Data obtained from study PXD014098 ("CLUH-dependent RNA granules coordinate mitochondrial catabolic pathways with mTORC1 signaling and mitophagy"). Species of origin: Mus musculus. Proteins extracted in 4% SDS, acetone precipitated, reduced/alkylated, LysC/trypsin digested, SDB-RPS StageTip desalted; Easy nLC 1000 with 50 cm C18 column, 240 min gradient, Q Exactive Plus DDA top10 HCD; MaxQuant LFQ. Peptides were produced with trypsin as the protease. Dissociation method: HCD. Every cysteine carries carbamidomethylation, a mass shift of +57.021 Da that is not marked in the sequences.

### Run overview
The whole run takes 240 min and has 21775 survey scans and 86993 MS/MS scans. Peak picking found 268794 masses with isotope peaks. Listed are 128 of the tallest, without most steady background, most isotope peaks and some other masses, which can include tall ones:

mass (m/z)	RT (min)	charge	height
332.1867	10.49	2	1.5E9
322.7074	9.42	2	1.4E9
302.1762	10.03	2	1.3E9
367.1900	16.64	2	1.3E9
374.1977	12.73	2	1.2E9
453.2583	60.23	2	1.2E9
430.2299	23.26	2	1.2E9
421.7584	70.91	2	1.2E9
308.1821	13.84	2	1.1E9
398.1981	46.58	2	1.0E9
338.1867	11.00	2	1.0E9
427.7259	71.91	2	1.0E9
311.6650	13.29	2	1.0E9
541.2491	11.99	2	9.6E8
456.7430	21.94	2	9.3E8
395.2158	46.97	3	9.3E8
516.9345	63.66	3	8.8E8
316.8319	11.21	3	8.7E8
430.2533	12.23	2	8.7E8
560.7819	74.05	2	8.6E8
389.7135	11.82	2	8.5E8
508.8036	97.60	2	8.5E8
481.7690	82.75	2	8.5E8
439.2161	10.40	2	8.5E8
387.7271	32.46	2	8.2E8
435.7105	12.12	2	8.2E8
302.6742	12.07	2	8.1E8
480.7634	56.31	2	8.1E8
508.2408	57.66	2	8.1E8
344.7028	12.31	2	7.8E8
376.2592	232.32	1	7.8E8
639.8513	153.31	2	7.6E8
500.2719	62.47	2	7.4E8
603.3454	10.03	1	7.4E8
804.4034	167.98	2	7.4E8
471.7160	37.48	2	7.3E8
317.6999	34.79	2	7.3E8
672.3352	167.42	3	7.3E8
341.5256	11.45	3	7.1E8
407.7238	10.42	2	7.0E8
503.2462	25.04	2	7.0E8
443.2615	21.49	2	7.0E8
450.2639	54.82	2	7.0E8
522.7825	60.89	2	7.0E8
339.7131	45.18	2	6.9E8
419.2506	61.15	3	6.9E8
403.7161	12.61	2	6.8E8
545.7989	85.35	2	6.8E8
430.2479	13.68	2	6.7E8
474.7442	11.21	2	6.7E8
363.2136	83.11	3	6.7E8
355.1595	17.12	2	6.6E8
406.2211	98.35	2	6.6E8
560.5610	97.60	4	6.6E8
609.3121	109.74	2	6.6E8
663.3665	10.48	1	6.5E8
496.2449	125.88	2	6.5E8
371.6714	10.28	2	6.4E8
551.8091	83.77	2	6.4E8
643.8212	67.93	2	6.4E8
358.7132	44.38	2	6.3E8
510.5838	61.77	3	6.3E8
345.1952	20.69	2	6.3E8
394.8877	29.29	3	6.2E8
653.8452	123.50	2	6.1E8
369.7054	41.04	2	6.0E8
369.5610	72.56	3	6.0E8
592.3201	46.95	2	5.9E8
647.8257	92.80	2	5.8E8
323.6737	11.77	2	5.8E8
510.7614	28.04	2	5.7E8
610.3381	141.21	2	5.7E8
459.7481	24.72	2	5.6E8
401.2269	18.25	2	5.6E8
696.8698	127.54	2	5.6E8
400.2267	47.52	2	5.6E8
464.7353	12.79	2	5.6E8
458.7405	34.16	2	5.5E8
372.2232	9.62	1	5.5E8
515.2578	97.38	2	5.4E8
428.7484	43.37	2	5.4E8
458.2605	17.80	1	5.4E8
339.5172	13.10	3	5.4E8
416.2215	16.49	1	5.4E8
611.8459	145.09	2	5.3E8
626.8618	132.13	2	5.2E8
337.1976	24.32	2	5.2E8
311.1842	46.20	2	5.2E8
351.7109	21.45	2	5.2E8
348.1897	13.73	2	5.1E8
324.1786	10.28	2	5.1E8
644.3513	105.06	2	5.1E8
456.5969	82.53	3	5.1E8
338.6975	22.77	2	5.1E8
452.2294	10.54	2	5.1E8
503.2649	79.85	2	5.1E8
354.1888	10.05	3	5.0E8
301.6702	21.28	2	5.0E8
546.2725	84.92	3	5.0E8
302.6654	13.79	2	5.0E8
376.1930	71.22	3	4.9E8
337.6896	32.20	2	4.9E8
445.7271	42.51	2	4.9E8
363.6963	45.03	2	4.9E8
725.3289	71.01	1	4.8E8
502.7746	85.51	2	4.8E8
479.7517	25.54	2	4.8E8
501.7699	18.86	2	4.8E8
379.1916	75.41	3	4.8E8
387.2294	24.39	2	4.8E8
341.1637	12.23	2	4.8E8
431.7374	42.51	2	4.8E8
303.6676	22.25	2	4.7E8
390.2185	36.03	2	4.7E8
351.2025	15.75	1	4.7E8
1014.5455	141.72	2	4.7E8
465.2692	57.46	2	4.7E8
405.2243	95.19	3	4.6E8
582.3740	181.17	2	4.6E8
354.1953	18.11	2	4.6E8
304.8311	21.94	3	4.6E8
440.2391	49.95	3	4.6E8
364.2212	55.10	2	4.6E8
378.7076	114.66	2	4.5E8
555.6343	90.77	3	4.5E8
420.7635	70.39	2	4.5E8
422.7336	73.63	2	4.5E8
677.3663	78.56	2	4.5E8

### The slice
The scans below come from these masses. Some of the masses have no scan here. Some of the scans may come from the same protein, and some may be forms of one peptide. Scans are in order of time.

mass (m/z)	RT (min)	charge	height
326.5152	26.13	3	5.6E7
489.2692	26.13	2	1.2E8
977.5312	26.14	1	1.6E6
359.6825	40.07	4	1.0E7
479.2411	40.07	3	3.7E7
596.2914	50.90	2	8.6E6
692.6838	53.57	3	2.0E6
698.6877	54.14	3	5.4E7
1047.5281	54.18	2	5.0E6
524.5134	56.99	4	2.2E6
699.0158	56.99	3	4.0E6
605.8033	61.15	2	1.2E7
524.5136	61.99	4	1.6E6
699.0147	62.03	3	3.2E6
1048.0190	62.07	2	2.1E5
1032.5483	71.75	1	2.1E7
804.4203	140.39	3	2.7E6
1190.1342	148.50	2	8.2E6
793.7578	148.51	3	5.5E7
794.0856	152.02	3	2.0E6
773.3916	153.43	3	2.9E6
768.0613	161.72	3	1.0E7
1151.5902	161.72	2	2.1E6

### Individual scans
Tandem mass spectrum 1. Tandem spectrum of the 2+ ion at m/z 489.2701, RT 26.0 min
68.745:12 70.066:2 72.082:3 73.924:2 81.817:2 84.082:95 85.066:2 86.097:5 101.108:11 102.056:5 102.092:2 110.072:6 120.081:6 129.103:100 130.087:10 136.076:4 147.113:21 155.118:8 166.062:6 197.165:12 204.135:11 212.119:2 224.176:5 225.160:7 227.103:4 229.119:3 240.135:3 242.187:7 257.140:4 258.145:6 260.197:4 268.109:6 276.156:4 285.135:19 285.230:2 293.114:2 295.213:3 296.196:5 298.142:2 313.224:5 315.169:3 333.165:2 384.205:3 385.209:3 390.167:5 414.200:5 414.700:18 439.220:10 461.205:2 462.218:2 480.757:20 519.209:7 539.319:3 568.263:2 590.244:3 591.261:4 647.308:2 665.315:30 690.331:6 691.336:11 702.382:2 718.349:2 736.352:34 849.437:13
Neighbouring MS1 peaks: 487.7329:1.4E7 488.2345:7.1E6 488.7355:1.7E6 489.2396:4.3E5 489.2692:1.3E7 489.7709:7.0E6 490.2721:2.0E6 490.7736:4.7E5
Proposed peptide: KLAPEYEK
Conf.: confident
From: Protein disulfide-isomerase A4 (Pdia4, P08003)
Matched peaks: y1 +K at 147.11 | y2 +E at 276.16 | y3 +Y at 439.22 | y4 +E at 568.26 | y5 +P at 665.32 | y5++ at 333.17 | y6 +A at 736.35 | y7 +L at 849.44 | b2 +KL at 242.19 | b3 +A at 313.22 | b5 +PE at 539.32 | b6 +Y at 702.38 | y1-H2O at 129.10 | y1-NH3 at 130.09 | y2-H2O at 258.15 | y5-H2O at 647.31 | y6-H2O at 718.35 | b2-H2O at 224.18 | b2-NH3 at 225.16 | b3-H2O at 295.21 | b3-NH3 at 296.20 | a1 at 101.11 | a3 at 285.23 | prec-NH3++ at 480.76 | APE internal at 298.14 | PEY internal at 390.17 | APEY internal at 461.21 | PEYE internal at 519.21 | imm. P at 70.07 | imm. K-NH3 at 84.08 | imm. L/I at 86.10 | imm. E at 102.06 | imm. Y at 136.08
Probably co-isolated: FHVEEEGK [z=2] - y2 at 204.14 | b2 at 285.14 | b3 at 384.21 | y4 at 462.22 | y5 at 591.26 | y6 at 690.33

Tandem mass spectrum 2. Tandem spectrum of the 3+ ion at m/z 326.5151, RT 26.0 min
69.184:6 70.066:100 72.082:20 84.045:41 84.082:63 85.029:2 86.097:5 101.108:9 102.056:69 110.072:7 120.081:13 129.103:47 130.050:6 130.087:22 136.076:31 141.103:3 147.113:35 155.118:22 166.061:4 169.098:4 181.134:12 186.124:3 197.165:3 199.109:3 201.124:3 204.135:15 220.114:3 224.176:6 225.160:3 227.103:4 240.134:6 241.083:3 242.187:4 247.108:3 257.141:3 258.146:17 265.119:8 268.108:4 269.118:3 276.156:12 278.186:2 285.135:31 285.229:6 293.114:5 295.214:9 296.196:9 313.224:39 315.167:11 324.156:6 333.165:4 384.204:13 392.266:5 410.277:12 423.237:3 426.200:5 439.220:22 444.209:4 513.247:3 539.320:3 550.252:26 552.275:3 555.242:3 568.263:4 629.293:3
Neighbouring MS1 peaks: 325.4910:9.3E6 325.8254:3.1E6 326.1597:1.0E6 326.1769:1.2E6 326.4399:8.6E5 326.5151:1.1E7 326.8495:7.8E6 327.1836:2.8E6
The same neutral mass as scan 1, in a different charge state and at about the same time. Shared peaks include that scan's b2, b3, b5, y1, y2, y3, y4 and y5++.
Proposed peptide: KLAPEYEK
Conf.: confident
From: Protein disulfide-isomerase A4 (Pdia4, P08003)
Matched peaks: y1 +K at 147.11 | y2 +E at 276.16 | y3 +Y at 439.22 | y3++ at 220.11 | y4 +E at 568.26 | y5++ +P at 333.17 | b2 +KL at 242.19 | b3 +A at 313.22 | b4 +P at 410.28 | b5 +E at 539.32 | y1-H2O at 129.10 | y1-NH3 at 130.09 | y2-H2O at 258.15 | y4-H2O at 550.25 | y5-H2O++ at 324.16 | b2-H2O at 224.18 | b2-NH3 at 225.16 | b3-H2O at 295.21 | b3-NH3 at 296.20 | b4-H2O at 392.27 | a1 at 101.11 | a3 at 285.23 | AP-CO internal at 141.10 | AP internal at 169.10 | PE-CO internal at 199.11 | PE internal at 227.10 | EY-CO internal at 265.12 | EY internal at 293.11 | imm. P at 70.07 | imm. E-H2O at 84.05 | imm. K-NH3 at 84.08 | imm. L/I at 86.10 | imm. E at 102.06 | imm. Y at 136.08

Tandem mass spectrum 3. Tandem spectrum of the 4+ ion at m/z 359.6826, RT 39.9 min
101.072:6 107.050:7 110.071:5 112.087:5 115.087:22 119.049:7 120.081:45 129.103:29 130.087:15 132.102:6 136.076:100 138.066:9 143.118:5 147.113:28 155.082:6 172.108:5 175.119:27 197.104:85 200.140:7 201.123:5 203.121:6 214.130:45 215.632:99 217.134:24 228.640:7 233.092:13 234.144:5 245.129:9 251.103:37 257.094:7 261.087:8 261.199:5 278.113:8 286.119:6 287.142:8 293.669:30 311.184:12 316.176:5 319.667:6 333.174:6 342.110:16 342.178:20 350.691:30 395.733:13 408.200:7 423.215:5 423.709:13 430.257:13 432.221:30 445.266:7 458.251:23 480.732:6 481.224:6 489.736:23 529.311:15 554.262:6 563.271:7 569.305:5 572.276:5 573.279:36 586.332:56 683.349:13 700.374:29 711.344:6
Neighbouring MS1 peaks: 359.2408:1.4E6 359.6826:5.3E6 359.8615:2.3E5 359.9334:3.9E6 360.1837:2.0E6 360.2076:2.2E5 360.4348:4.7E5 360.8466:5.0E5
Proposed peptide: GRPFDYNGPREK
Conf.: confident
From: Protein disulfide-isomerase A4 (Pdia4, P08003)
Matched peaks: y1 +K at 147.11 | y4 +PRE at 529.31 | y5 +G at 586.33 | y5++ at 293.67 | y6 +N at 700.37 | y6++ at 350.69 | y7++ +Y at 432.22 | y8++ +D at 489.74 | y9++ +F at 563.27 | y10+++ +P at 408.20 | b2 +GR at 214.13 | b3 +P at 311.18 | b4 +F at 458.25 | b5 +D at 573.28 | b5++ at 287.14 | y1-H2O at 129.10 | y1-NH3 at 130.09 | y5-NH3 at 569.31 | y6-NH3 at 683.35 | y6-NH3++ at 342.18 | y7-H2O++ at 423.22 | y7-NH3++ at 423.71 | y8-H2O++ at 480.73 | y8-NH3++ at 481.22 | y9-H2O++ at 554.26 | b2-NH3 at 197.10 | b10-NH3++ at 572.28 | a4 at 430.26 | GP internal at 155.08 | PF-CO internal at 217.13 | PF internal at 245.13 | YN internal at 278.11 | imm. R-NH3 at 112.09 | imm. F at 120.08 | imm. Y at 136.08

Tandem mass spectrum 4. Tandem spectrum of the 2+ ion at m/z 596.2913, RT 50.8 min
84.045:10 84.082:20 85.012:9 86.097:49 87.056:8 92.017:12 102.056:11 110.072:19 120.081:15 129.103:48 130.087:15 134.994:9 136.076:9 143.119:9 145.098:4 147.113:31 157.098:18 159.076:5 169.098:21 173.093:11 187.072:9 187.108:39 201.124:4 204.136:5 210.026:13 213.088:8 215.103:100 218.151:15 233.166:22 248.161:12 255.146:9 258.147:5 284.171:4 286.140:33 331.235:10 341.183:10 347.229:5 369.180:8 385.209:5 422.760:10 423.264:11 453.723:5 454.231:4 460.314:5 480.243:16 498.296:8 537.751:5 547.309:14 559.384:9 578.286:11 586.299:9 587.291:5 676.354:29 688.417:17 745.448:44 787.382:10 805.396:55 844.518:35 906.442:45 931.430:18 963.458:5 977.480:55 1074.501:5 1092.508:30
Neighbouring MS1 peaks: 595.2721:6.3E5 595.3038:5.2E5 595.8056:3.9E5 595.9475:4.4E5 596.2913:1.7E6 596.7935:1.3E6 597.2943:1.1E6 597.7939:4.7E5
Proposed peptide: VDATEQ[Deamidated]TDLAK
Conf.: confident
From: Protein disulfide-isomerase A4 (Pdia4, P08003)
Matched peaks: y1 +K at 147.11 | y2 +A at 218.15 | y3 +L at 331.24 | y5 +TD at 547.31 | y6 +Q[Deamidated] at 676.35 | y7 +E at 805.40 | y8 +T at 906.44 | y8++ at 453.72 | y9 +A at 977.48 | y10 +D at 1092.51 | b2 +VD at 215.10 | b3 +A at 286.14 | y1-H2O at 129.10 | y1-NH3 at 130.09 | y2-NH3 at 201.12 | y7-H2O at 787.38 | y9-H2O++ at 480.24 | y10-H2O at 1074.50 | y10-H2O++ at 537.75 | b4-H2O at 369.18 | a2 at 187.11 | a3 at 258.15 | prec-H2O++ at 587.29 | AT-CO internal at 145.10 | DA-CO internal at 159.08 | AT internal at 173.09 | DA internal at 187.07 | imm. E-H2O at 84.05 | imm. K-NH3 at 84.08 | imm. L/I at 86.10 | imm. E at 102.06

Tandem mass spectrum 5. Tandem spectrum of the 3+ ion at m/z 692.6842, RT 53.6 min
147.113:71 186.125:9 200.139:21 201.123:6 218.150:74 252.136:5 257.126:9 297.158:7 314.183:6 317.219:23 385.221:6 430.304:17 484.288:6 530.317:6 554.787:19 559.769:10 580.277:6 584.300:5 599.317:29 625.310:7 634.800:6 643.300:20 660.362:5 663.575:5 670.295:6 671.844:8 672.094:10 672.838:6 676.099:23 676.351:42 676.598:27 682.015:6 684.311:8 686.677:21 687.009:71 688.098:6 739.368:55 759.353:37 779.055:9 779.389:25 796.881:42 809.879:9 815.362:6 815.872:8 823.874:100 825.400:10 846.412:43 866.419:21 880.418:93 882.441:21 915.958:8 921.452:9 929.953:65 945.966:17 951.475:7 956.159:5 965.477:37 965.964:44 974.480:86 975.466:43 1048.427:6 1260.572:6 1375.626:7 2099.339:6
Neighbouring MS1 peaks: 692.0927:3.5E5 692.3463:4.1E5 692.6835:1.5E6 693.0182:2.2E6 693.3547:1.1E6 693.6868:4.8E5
Proposed peptide: KGQAVDYD[Dehydrated]GSRTQEEIVAK
Conf.: possible
Alternatives: KGQAVDYDGS[Dehydrated]RTQEEIVAK [unlikely]; KGQAVDYDGSRT[Dehydrated]QEEIVAK [unlikely]; KGQAVDYDGSRTQE[Dehydrated]EIVAK [unlikely]
From: Protein disulfide-isomerase A4 (Pdia4, P08003)
Matched peaks (best match): y1 +K at 147.11 | y2 +A at 218.15 | y3 +V at 317.22 | y4 +I at 430.30 | y13++ at 739.37 | y14++ +D at 796.88 | y15++ +V at 846.41 | y17++ +QA at 945.97 | y18++ +G at 974.48 | b2 +KG at 186.13 | b3 +Q at 314.18 | b4 +A at 385.22 | b5 +V at 484.29 | b6 +D at 599.32 | b11++ at 580.28 | b14++ +TQE at 759.35 | b15++ +E at 823.87 | b16++ +I at 880.42 | b17++ +V at 929.95 | b18++ +A at 965.48 | y2-H2O at 200.14 | y2-NH3 at 201.12 | y18-NH3++ at 965.96 | b3-NH3 at 297.16 | b15-NH3++ at 815.36 | prec-H2O+++ at 686.68 | prec-NH3+++ at 687.01 | GQA internal at 257.13

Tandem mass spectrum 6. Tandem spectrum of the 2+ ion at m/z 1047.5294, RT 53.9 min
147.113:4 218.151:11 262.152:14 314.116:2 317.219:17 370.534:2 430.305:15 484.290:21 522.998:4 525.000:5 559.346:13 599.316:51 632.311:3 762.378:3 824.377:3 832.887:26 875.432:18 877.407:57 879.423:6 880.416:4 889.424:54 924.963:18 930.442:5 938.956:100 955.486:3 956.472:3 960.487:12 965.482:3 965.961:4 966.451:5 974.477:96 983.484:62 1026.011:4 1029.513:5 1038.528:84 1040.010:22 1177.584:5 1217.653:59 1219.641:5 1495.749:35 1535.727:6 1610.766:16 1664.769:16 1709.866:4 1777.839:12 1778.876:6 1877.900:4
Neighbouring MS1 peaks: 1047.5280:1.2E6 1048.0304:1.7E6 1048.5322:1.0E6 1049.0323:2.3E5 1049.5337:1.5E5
Proposed peptide: KGQAVDYDGSRTQEEIVAK
Conf.: confident
From: Protein disulfide-isomerase A4 (Pdia4, P08003)
Matched peaks: y1 +K at 147.11 | y2 +A at 218.15 | y3 +V at 317.22 | y4 +I at 430.31 | y5 +E at 559.35 | y11 at 1217.65 | y13 +YD at 1495.75 | y14 +D at 1610.77 | y18++ at 983.48 | b5 at 484.29 | b6 +D at 599.32 | b7 +Y at 762.38 | b8 +D at 877.41 | b14 at 1535.73 | b15 +E at 1664.77 | b15++ at 832.89 | b16 +I at 1777.84 | b16++ at 889.42 | b17++ +V at 938.96 | b18++ +A at 974.48 | b15-NH3++ at 824.38 | b16-H2O++ at 880.42 | b17-NH3++ at 930.44 | b18-H2O++ at 965.48 | b18-NH3++ at 965.96 | prec-H2O++ at 1038.53

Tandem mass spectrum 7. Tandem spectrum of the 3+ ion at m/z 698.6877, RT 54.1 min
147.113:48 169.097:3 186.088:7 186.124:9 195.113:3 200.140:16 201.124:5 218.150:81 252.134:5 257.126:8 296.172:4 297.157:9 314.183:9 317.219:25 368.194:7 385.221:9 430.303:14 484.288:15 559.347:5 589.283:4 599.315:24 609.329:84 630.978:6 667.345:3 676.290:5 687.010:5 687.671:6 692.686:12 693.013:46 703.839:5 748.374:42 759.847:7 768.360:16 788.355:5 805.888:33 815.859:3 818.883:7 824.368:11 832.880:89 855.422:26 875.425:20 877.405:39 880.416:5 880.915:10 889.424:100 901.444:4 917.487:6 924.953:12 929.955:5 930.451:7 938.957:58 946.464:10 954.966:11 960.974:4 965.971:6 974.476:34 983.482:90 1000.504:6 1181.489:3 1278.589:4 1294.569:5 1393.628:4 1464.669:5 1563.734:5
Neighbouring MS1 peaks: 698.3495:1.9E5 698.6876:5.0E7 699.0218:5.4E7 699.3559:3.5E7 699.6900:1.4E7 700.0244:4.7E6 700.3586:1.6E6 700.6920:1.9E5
Same neutral mass as scan 6, at another charge and at about the same time. Recurring here: scan 6's b17++, b18++, y1, y2, y3, y4, y5 and y18++.
Proposed peptide: KGQAVDYDGSRTQEEIVAK
Conf.: confident
From: Protein disulfide-isomerase A4 (Pdia4, P08003)
Matched peaks: y1 +K at 147.11 | y2 +A at 218.15 | y3 +V at 317.22 | y4 +I at 430.30 | y5 +E at 559.35 | y8 +TQE at 917.49 | y11++ +GSR at 609.33 | y13++ +YD at 748.37 | y14++ +D at 805.89 | y15++ +V at 855.42 | y17++ +QA at 954.97 | y18++ +G at 983.48 | b2 +KG at 186.12 | b3 +Q at 314.18 | b4 +A at 385.22 | b5 +V at 484.29 | b6 +D at 599.32 | b8 +YD at 877.41 | b11++ +GSR at 589.28 | b13++ +TQ at 703.84 | b14++ +E at 768.36 | b15++ +E at 832.88 | b16++ +I at 889.42 | b17++ +V at 938.96 | b18++ +A at 974.48 | y2-H2O at 200.14 | y2-NH3 at 201.12 | y17-NH3++ at 946.46 | b2-NH3 at 169.10 | b3-H2O at 296.17 | b3-NH3 at 297.16 | b4-NH3 at 368.19 | b14-NH3++ at 759.85 | b15-NH3++ at 824.37 | b16-H2O++ at 880.42 | b16-NH3++ at 880.92 | b17-H2O++ at 929.96 | b17-NH3++ at 930.45 | b18-NH3++ at 965.97 | prec-H2O+++ at 692.69 | prec-NH3+++ at 693.01 | GQ internal at 186.09 | GQA internal at 257.13

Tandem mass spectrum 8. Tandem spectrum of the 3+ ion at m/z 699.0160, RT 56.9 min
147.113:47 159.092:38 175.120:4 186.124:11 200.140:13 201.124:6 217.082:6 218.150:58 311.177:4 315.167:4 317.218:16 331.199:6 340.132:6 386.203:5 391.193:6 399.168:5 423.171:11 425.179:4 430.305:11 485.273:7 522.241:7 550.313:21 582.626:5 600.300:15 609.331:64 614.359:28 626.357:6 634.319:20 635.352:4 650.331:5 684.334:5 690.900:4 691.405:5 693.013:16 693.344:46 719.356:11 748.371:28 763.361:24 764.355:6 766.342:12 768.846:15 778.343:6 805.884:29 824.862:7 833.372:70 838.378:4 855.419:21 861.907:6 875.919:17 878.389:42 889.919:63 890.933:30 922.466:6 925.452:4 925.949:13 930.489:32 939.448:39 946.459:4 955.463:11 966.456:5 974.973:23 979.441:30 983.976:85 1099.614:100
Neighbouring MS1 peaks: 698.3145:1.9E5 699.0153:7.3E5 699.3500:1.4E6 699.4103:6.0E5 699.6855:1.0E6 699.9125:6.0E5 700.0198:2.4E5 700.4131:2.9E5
Compared with scan 6, this peptide measures about 0.98 Da heavier. Recurring here: scan 6's y1, y2, y3 and y4. Shifted by that mass, divided by the ion's charge: that scan's b5 to 485.27, b6 to 600.30, b7 to 763.36, b8 to 878.39, b15++ to 833.37.
Proposed peptide: KGQ[Deamidated]AVDYDGSRTQEEIVAK
Conf.: confident
From: Protein disulfide-isomerase A4 (Pdia4, P08003)
Matched peaks: y1 +K at 147.11 | y2 +A at 218.15 | y3 +V at 317.22 | y4 +I at 430.31 | y11++ at 609.33 | y13++ +YD at 748.37 | y14++ +D at 805.88 | y15++ +V at 855.42 | y16++ +A at 890.93 | y17++ +Q[Deamidated] at 955.46 | y18++ +G at 983.98 | b2 +KG at 186.12 | b3 +Q[Deamidated] at 315.17 | b4 +A at 386.20 | b5 +V at 485.27 | b6 +D at 600.30 | b7 +Y at 763.36 | b8 +D at 878.39 | b14++ at 768.85 | b15++ +E at 833.37 | b16++ +I at 889.92 | b17++ +V at 939.45 | b18++ +A at 974.97 | y2-H2O at 200.14 | y2-NH3 at 201.12 | y17-H2O++ at 946.46 | b15-NH3++ at 824.86 | b18-NH3++ at 966.46 | prec-H2O+++ at 693.01 | prec-NH3+++ at 693.34

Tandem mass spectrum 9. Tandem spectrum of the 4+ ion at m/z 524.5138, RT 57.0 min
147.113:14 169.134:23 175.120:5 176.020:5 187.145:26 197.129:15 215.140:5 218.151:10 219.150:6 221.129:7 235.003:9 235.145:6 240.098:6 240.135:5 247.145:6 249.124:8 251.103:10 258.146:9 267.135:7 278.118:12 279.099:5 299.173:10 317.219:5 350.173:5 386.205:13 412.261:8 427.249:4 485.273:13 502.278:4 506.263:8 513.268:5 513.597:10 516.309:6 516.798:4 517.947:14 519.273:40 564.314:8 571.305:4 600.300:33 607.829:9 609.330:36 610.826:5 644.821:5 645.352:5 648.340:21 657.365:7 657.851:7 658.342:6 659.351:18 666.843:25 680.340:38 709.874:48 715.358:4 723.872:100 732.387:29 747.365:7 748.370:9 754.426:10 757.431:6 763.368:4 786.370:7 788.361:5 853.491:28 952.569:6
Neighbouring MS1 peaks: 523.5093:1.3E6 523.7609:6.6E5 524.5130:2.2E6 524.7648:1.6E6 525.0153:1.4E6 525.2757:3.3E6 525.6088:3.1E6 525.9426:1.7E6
The same neutral mass as scan 8, at another charge and at about the same time. Recurring here: scan 8's b5, b6, b7, y1, y2, y3, y11++ and y13++.
Proposed peptide: KGQ[Deamidated]AVDYDGSRTQEEIVAK
Conf.: probable
From: Protein disulfide-isomerase A4 (Pdia4, P08003)
Matched peaks: y1 +K at 147.11 | y2 +A at 218.15 | y3 +V at 317.22 | y11++ at 609.33 | y12++ +D at 666.84 | y13++ +Y at 748.37 | b4 at 386.21 | b5 +V at 485.27 | b6 +D at 600.30 | b7 +Y at 763.37

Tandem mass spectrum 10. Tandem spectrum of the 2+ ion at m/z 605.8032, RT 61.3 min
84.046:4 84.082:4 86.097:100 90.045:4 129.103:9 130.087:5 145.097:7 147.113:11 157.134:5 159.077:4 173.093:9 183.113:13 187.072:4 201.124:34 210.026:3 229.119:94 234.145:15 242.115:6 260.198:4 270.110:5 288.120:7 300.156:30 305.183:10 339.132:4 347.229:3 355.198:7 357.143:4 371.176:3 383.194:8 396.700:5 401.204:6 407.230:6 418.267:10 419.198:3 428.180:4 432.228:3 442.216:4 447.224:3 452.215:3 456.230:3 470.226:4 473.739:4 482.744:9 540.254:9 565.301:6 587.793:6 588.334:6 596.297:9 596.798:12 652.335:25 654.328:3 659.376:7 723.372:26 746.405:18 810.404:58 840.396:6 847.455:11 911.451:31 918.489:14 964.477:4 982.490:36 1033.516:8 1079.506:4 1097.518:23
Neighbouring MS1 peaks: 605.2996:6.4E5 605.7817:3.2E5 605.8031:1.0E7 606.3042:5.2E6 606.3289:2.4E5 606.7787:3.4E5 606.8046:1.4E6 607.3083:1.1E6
Proposed peptide: IDATSASM[Oxidation]LASK
Conf.: confident
From: Protein disulfide-isomerase A4 (Pdia4, P08003)
Matched peaks: y1 +K at 147.11 | y2 +S at 234.15 | y3 +A at 305.18 | y4 +L at 418.27 | y5 +M[Oxidation] at 565.30 | y6 +S at 652.34 | y7 +A at 723.37 | y8 +S at 810.40 | y9 +T at 911.45 | y9++ at 456.23 | y10 +A at 982.49 | y11 +D at 1097.52 | b2 +ID at 229.12 | b3 +A at 300.16 | b4 +T at 401.20 | y1-H2O at 129.10 | y1-NH3 at 130.09 | y6-CH4SO at 588.33 | y7-CH4SO at 659.38 | y8-CH4SO at 746.41 | y8-H2O++ at 396.70 | y9-CH4SO at 847.46 | y9-H2O++ at 447.22 | y10-CH4SO at 918.49 | y10-H2O at 964.48 | y10-H2O++ at 482.74 | y11-CH4SO at 1033.52 | y11-H2O at 1079.51 | y11-H2O++ at 540.25 | b4-H2O at 383.19 | b5-H2O at 470.23 | a2 at 201.12 | prec-H2O++ at 596.80 | AT-CO internal at 145.10 | SA internal at 159.08 | AT internal at 173.09 | DA internal at 187.07 | DAT-H2O internal at 270.11 | DAT internal at 288.12 | ASM[Oxidation]L internal at 419.20 | imm. K-NH3 at 84.08 | imm. L/I at 86.10

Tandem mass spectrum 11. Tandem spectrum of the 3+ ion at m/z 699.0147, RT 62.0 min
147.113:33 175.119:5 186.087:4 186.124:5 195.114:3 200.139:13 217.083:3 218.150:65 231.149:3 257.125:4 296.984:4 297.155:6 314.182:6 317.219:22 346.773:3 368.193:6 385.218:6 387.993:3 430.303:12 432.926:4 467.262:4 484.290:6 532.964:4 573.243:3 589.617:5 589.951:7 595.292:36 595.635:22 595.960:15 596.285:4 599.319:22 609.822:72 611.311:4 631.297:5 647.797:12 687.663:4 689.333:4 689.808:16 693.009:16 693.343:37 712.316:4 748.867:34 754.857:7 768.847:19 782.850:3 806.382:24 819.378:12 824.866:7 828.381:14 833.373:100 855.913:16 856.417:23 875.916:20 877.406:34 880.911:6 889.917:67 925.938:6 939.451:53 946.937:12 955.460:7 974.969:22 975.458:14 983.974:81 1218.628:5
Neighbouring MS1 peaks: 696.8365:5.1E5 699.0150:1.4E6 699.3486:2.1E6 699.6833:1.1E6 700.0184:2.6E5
The same neutral mass as scan 9, at another charge, but 5 min later. A modification may sit on another residue here, which would move the fragments between the two sites. Recurring here: scan 9's y1, y2 and y3.
Proposed peptide: KGQAVDYDGSRTQ[Deamidated]EEIVAK
Conf.: probable
From: Protein disulfide-isomerase A4 (Pdia4, P08003)
Matched peaks: y1 +K at 147.11 | y2 +A at 218.15 | y3 +V at 317.22 | y4 +I at 430.30 | y11 at 1218.63 | y11++ at 609.82 | y13++ +YD at 748.87 | y14++ +D at 806.38 | y15++ +V at 855.91 | y17++ +QA at 955.46 | y18++ +G at 983.97 | b2 +KG at 186.12 | b3 +Q at 314.18 | b4 +A at 385.22 | b5 +V at 484.29 | b6 +D at 599.32 | b8 +YD at 877.41 | b14++ at 768.85 | b15++ +E at 833.37 | b16++ +I at 889.92 | b17++ +V at 939.45 | b18++ +A at 974.97 | y2-H2O at 200.14 | y18-NH3++ at 975.46 | b3-NH3 at 297.16 | b4-NH3 at 368.19 | b5-NH3 at 467.26 | b12-NH3++ at 631.30 | b15-NH3++ at 824.87 | b16-H2O++ at 880.91 | prec-H2O+++ at 693.01 | prec-NH3+++ at 693.34 | GQ internal at 186.09 | GQA internal at 257.13 | y15++ M+1 at 856.42

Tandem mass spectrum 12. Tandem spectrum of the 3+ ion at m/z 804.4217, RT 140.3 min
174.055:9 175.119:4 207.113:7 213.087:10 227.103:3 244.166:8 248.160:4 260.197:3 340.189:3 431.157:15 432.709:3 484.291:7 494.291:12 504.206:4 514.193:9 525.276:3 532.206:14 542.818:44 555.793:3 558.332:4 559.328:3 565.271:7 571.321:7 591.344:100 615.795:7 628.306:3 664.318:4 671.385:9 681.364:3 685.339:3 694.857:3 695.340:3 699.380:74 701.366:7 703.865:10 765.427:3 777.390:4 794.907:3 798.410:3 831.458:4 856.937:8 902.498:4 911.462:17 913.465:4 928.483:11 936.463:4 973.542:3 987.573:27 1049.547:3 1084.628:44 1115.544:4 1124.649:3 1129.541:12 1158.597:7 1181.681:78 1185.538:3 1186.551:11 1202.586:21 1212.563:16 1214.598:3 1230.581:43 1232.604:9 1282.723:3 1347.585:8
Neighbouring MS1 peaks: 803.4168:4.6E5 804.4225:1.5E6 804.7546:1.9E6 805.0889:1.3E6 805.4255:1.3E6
Proposed peptide: VREVSQPDW[Dioxidation]TPPPEVTLSLTK
Conf.: possible
From: Protein disulfide-isomerase A4 (Pdia4, P08003), if the peptide is right
Matched peaks: y2 +TK at 248.16 | y9 at 987.57 | y9++ at 494.29 | y10 +P at 1084.63 | y10++ at 542.82 | y11 +P at 1181.68 | y11++ at 591.34 | y12 +T at 1282.72 | y15++ +PDW[Dioxidation] at 856.94 | b4 at 484.29 | b5 +S at 571.32 | b6 +Q at 699.38 | b8 +PD at 911.46 | b9 +W[Dioxidation] at 1129.54 | b9++ at 565.27 | b10 +T at 1230.58 | b10++ at 615.80 | b11++ +P at 664.32 | b6-H2O at 681.36 | b10-H2O at 1212.56 | a6 at 671.39 | a10 at 1202.59 | prec-H2O+++ at 798.41 | PD internal at 213.09 | PE internal at 227.10 | PDW[Dioxidation] internal at 431.16 | PDW[Dioxidation]T internal at 532.21

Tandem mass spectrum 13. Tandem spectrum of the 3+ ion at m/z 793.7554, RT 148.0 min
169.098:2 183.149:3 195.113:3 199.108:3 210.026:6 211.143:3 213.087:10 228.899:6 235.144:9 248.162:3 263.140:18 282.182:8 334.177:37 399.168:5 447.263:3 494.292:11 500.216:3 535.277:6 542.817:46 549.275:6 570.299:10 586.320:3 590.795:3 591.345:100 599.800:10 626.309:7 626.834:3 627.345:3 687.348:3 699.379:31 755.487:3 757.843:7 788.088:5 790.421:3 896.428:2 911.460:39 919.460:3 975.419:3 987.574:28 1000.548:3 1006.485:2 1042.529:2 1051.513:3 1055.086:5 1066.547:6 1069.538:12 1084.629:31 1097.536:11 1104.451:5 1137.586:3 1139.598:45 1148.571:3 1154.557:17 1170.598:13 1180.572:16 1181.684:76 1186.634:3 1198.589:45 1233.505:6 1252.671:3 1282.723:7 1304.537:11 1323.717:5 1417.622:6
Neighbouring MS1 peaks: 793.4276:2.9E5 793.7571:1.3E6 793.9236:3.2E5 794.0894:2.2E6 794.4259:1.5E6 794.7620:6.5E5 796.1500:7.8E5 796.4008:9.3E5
Proposed peptide: VREVSQPDWTPPPEVTLSLTK
Conf.: probable
From: Protein disulfide-isomerase A4 (Pdia4, P08003)
Matched peaks: y2 +TK at 248.16 | y9 at 987.57 | y9++ at 494.29 | y10 +P at 1084.63 | y10++ at 542.82 | y11 +P at 1181.68 | y11++ at 591.35 | y12 +T at 1282.72 | b6 at 699.38 | b8 +PD at 911.46 | b9 +W at 1097.54 | b9++ at 549.28 | b10 +T at 1198.59 | b10++ at 599.80 | b19++ at 1066.55 | b10-H2O at 1180.57 | b10-H2O++ at 590.80 | a10 at 1170.60 | prec-NH3+++ at 788.09 | PP internal at 195.11 | TP internal at 199.11 | PD internal at 213.09 | PDW internal at 399.17 | PDWT internal at 500.22

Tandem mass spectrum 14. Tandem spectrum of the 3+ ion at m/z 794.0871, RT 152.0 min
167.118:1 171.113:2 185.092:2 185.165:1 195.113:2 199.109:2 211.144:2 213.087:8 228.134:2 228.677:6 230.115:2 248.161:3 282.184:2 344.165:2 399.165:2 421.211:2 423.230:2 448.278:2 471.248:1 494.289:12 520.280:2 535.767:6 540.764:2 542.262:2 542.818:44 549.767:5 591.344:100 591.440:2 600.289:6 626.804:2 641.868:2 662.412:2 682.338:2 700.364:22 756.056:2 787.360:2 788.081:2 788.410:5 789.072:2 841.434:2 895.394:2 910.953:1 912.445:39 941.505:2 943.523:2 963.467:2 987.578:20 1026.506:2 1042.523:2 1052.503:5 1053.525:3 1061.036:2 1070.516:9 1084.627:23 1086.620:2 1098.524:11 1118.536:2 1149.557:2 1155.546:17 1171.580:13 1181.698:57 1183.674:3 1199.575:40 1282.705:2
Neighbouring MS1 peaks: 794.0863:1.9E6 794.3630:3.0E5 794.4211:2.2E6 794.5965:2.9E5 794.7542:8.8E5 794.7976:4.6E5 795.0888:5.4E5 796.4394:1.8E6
Compared with scan 13, the neutral mass is about 1.00 Da heavier. Shared peaks include that scan's y2, y9, y9++, y10, y10++ and y11++. Moved by the same mass, divided by the ion's charge: that scan's b6 to 700.36, b8 to 912.45, b9 to 1098.52, b9++ to 549.77, b10 to 1199.58.
Proposed peptide: VREVSQ[Deamidated]PDWTPPPEVTLSLTK
Conf.: probable
From: Protein disulfide-isomerase A4 (Pdia4, P08003)
Matched peaks: y2 +TK at 248.16 | y4 +SL at 448.28 | y6 +TL at 662.41 | y9 +PEV at 987.58 | y9++ at 494.29 | y10 +P at 1084.63 | y10++ at 542.82 | y11++ +P at 591.34 | y12++ +T at 641.87 | b6 at 700.36 | b8 +PD at 912.45 | b9 +W at 1098.52 | b9++ at 549.77 | b10 +T at 1199.58 | b10++ at 600.29 | b9-H2O++ at 540.76 | a10 at 1171.58 | prec-H2O+++ at 788.08 | prec-NH3+++ at 788.41 | PP-CO internal at 167.12 | TP-CO internal at 171.11 | PD-CO internal at 185.09 | PP internal at 195.11 | TP internal at 199.11 | PD internal at 213.09 | PDW internal at 399.17 | PPPE internal at 421.21 | PPPEV internal at 520.28

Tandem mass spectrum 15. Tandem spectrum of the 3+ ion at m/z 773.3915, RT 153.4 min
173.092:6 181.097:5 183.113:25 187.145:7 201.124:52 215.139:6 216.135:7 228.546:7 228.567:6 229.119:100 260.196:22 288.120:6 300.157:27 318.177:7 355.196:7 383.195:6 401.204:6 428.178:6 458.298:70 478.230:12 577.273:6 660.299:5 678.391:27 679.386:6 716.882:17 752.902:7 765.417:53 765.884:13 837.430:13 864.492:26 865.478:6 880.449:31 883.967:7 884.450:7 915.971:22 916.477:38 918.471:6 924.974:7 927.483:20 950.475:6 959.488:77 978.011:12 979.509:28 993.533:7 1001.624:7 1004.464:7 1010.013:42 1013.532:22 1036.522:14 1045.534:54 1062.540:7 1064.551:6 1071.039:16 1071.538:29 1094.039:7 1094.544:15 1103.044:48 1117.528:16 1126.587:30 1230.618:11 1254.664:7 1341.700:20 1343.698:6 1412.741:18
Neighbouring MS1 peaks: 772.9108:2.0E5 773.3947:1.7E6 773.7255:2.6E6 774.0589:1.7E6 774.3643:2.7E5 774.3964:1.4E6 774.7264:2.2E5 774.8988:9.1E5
Relative to scan 10, this peptide measures about 1107.56 Da heavier. Recurring here: scan 10's b2, b3 and b4. Shifted by that mass, divided by the ion's charge: that scan's y1 to 1254.66 (y11 here), y2 to 1341.70 (y12 here), y3 to 1412.74 (y13 here), y9++ to 1010.01 (y19++ here).
Proposed peptide: IDATSASM[Oxidation]LASKFDVSGYPTIK
Conf.: confident
From: Protein disulfide-isomerase A4 (Pdia4, P08003)
Matched peaks: y2 +IK at 260.20 | y4 +PT at 458.30 | y6 +GY at 678.39 | y7 +S at 765.42 | y8 +V at 864.49 | y9 +D at 979.51 | y10 +F at 1126.59 | y11 +K at 1254.66 | y12 +S at 1341.70 | y13 +A at 1412.74 | y16++ +SM[Oxidation]L at 880.45 | y17++ +A at 915.97 | y18++ +S at 959.49 | y19++ +T at 1010.01 | y20++ +A at 1045.53 | y21++ +D at 1103.04 | b2 +ID at 229.12 | b3 +A at 300.16 | b4 +T at 401.20 | y17-CH4SO++ at 883.97 | y18-CH4SO++ at 927.48 | y18-H2O++ at 950.48 | y19-CH4SO++ at 978.01 | y20-CH4SO++ at 1013.53 | y20-H2O++ at 1036.52 | y21-CH4SO++ at 1071.04 | y21-H2O++ at 1094.04 | y21-NH3++ at 1094.54 | b4-H2O at 383.20 | a2 at 201.12 | AT internal at 173.09 | TI-CO internal at 187.15 | TI internal at 215.14 | SK internal at 216.14 | DAT internal at 288.12 | SKFD internal at 478.23 | y17++ M+1 at 916.48 | y21-CH4SO++ M+1 at 1071.54

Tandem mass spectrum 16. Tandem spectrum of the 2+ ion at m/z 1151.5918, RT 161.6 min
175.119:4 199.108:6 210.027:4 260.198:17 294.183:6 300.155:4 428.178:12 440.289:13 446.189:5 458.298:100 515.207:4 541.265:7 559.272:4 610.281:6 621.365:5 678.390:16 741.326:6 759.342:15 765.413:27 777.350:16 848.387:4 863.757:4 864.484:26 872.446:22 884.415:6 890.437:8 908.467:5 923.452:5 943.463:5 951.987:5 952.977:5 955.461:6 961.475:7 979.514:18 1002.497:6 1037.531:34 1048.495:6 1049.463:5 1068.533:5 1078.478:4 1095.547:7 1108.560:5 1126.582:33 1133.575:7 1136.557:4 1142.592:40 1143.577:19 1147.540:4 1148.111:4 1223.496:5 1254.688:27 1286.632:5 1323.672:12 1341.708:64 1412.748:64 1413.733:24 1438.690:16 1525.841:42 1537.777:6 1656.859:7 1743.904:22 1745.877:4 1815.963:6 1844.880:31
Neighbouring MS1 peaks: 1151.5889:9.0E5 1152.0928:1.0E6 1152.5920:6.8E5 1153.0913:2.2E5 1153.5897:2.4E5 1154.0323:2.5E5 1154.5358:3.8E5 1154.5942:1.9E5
Against scan 15, the neutral mass is about 15.98 Da lighter. Recurring here: that scan's y6, y7, y8, y9, y10, y11, y12 and y13. Moved by the same mass, divided by the ion's charge: scan 15's y16++ to 872.45, y20++ to 1037.53.
Proposed peptide: IDATSASMLASKFDVSGYPTIK
Conf.: confident
From: Protein disulfide-isomerase A4 (Pdia4, P08003)
Matched peaks: y2 +IK at 260.20 | y4 +PT at 458.30 | y5 +Y at 621.37 | y6 +G at 678.39 | y7 +S at 765.41 | y8 +V at 864.48 | y9 +D at 979.51 | y10 +F at 1126.58 | y11 +K at 1254.69 | y12 +S at 1341.71 | y13 +A at 1412.75 | y14 +L at 1525.84 | y15 +M at 1656.86 | y16 +S at 1743.90 | y16++ at 872.45 | y20++ at 1037.53 | b3 +IDA at 300.16 | b6 +TSA at 559.27 | b8 +SM at 777.35 | b9 +L at 890.44 | b10 +A at 961.48 | b11 +S at 1048.50 | b13 +KF at 1323.67 | b14 +D at 1438.69 | b15 +V at 1537.78 | b18 +SGY at 1844.88 | y4-H2O at 440.29 | y10-H2O at 1108.56 | b6-H2O at 541.27 | b8-H2O at 759.34 | b10-H2O at 943.46 | prec-H2O++ at 1142.59 | PT internal at 199.11

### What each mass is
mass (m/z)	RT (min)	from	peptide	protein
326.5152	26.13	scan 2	KLAPEYEK	Pdia4
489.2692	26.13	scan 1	KLAPEYEK	Pdia4
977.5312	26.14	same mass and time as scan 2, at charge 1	KLAPEYEK	Pdia4
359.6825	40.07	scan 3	GRPFDYNGPREK	Pdia4
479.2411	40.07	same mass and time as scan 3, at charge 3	GRPFDYNGPREK	Pdia4
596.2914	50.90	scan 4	VDATEQ[Deamidated]TDLAK	Pdia4
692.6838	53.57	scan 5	KGQAVDYD[Dehydrated]GSRTQEEIVAK (site uncertain)	Pdia4
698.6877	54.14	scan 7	KGQAVDYDGSRTQEEIVAK	Pdia4
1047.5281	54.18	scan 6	KGQAVDYDGSRTQEEIVAK	Pdia4
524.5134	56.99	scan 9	KGQ[Deamidated]AVDYDGSRTQEEIVAK	Pdia4
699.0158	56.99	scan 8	KGQ[Deamidated]AVDYDGSRTQEEIVAK	Pdia4
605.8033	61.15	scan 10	IDATSASM[Oxidation]LASK	Pdia4
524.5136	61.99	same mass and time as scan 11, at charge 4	KGQAVDYDGSRTQ[Deamidated]EEIVAK	Pdia4
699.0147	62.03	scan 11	KGQAVDYDGSRTQ[Deamidated]EEIVAK	Pdia4
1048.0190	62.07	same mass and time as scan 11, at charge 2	KGQAVDYDGSRTQ[Deamidated]EEIVAK	Pdia4
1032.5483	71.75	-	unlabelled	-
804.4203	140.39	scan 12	VREVSQPDW[Dioxidation]TPPPEVTLSLTK (only a guess)	Pdia4, if the peptide is right
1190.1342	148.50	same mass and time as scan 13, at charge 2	VREVSQPDWTPPPEVTLSLTK	Pdia4
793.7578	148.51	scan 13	VREVSQPDWTPPPEVTLSLTK	Pdia4
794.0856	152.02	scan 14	VREVSQ[Deamidated]PDWTPPPEVTLSLTK	Pdia4
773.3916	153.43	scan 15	IDATSASM[Oxidation]LASKFDVSGYPTIK	Pdia4
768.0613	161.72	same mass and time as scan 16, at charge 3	IDATSASMLASKFDVSGYPTIK	Pdia4
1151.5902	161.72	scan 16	IDATSASMLASKFDVSGYPTIK	Pdia4

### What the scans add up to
- Scans 1, 2, 3, 4, 5, 6, 7, 8, 9, 10, 11, 13, 14, 15 and 16: 7 peptides of Protein disulfide-isomerase A4 (Pdia4, P08003). These scans cover residues 113-134, 138-177, 204-211, 228-238 and 254-265 of its 638 residues. Scan 12 may belong here too.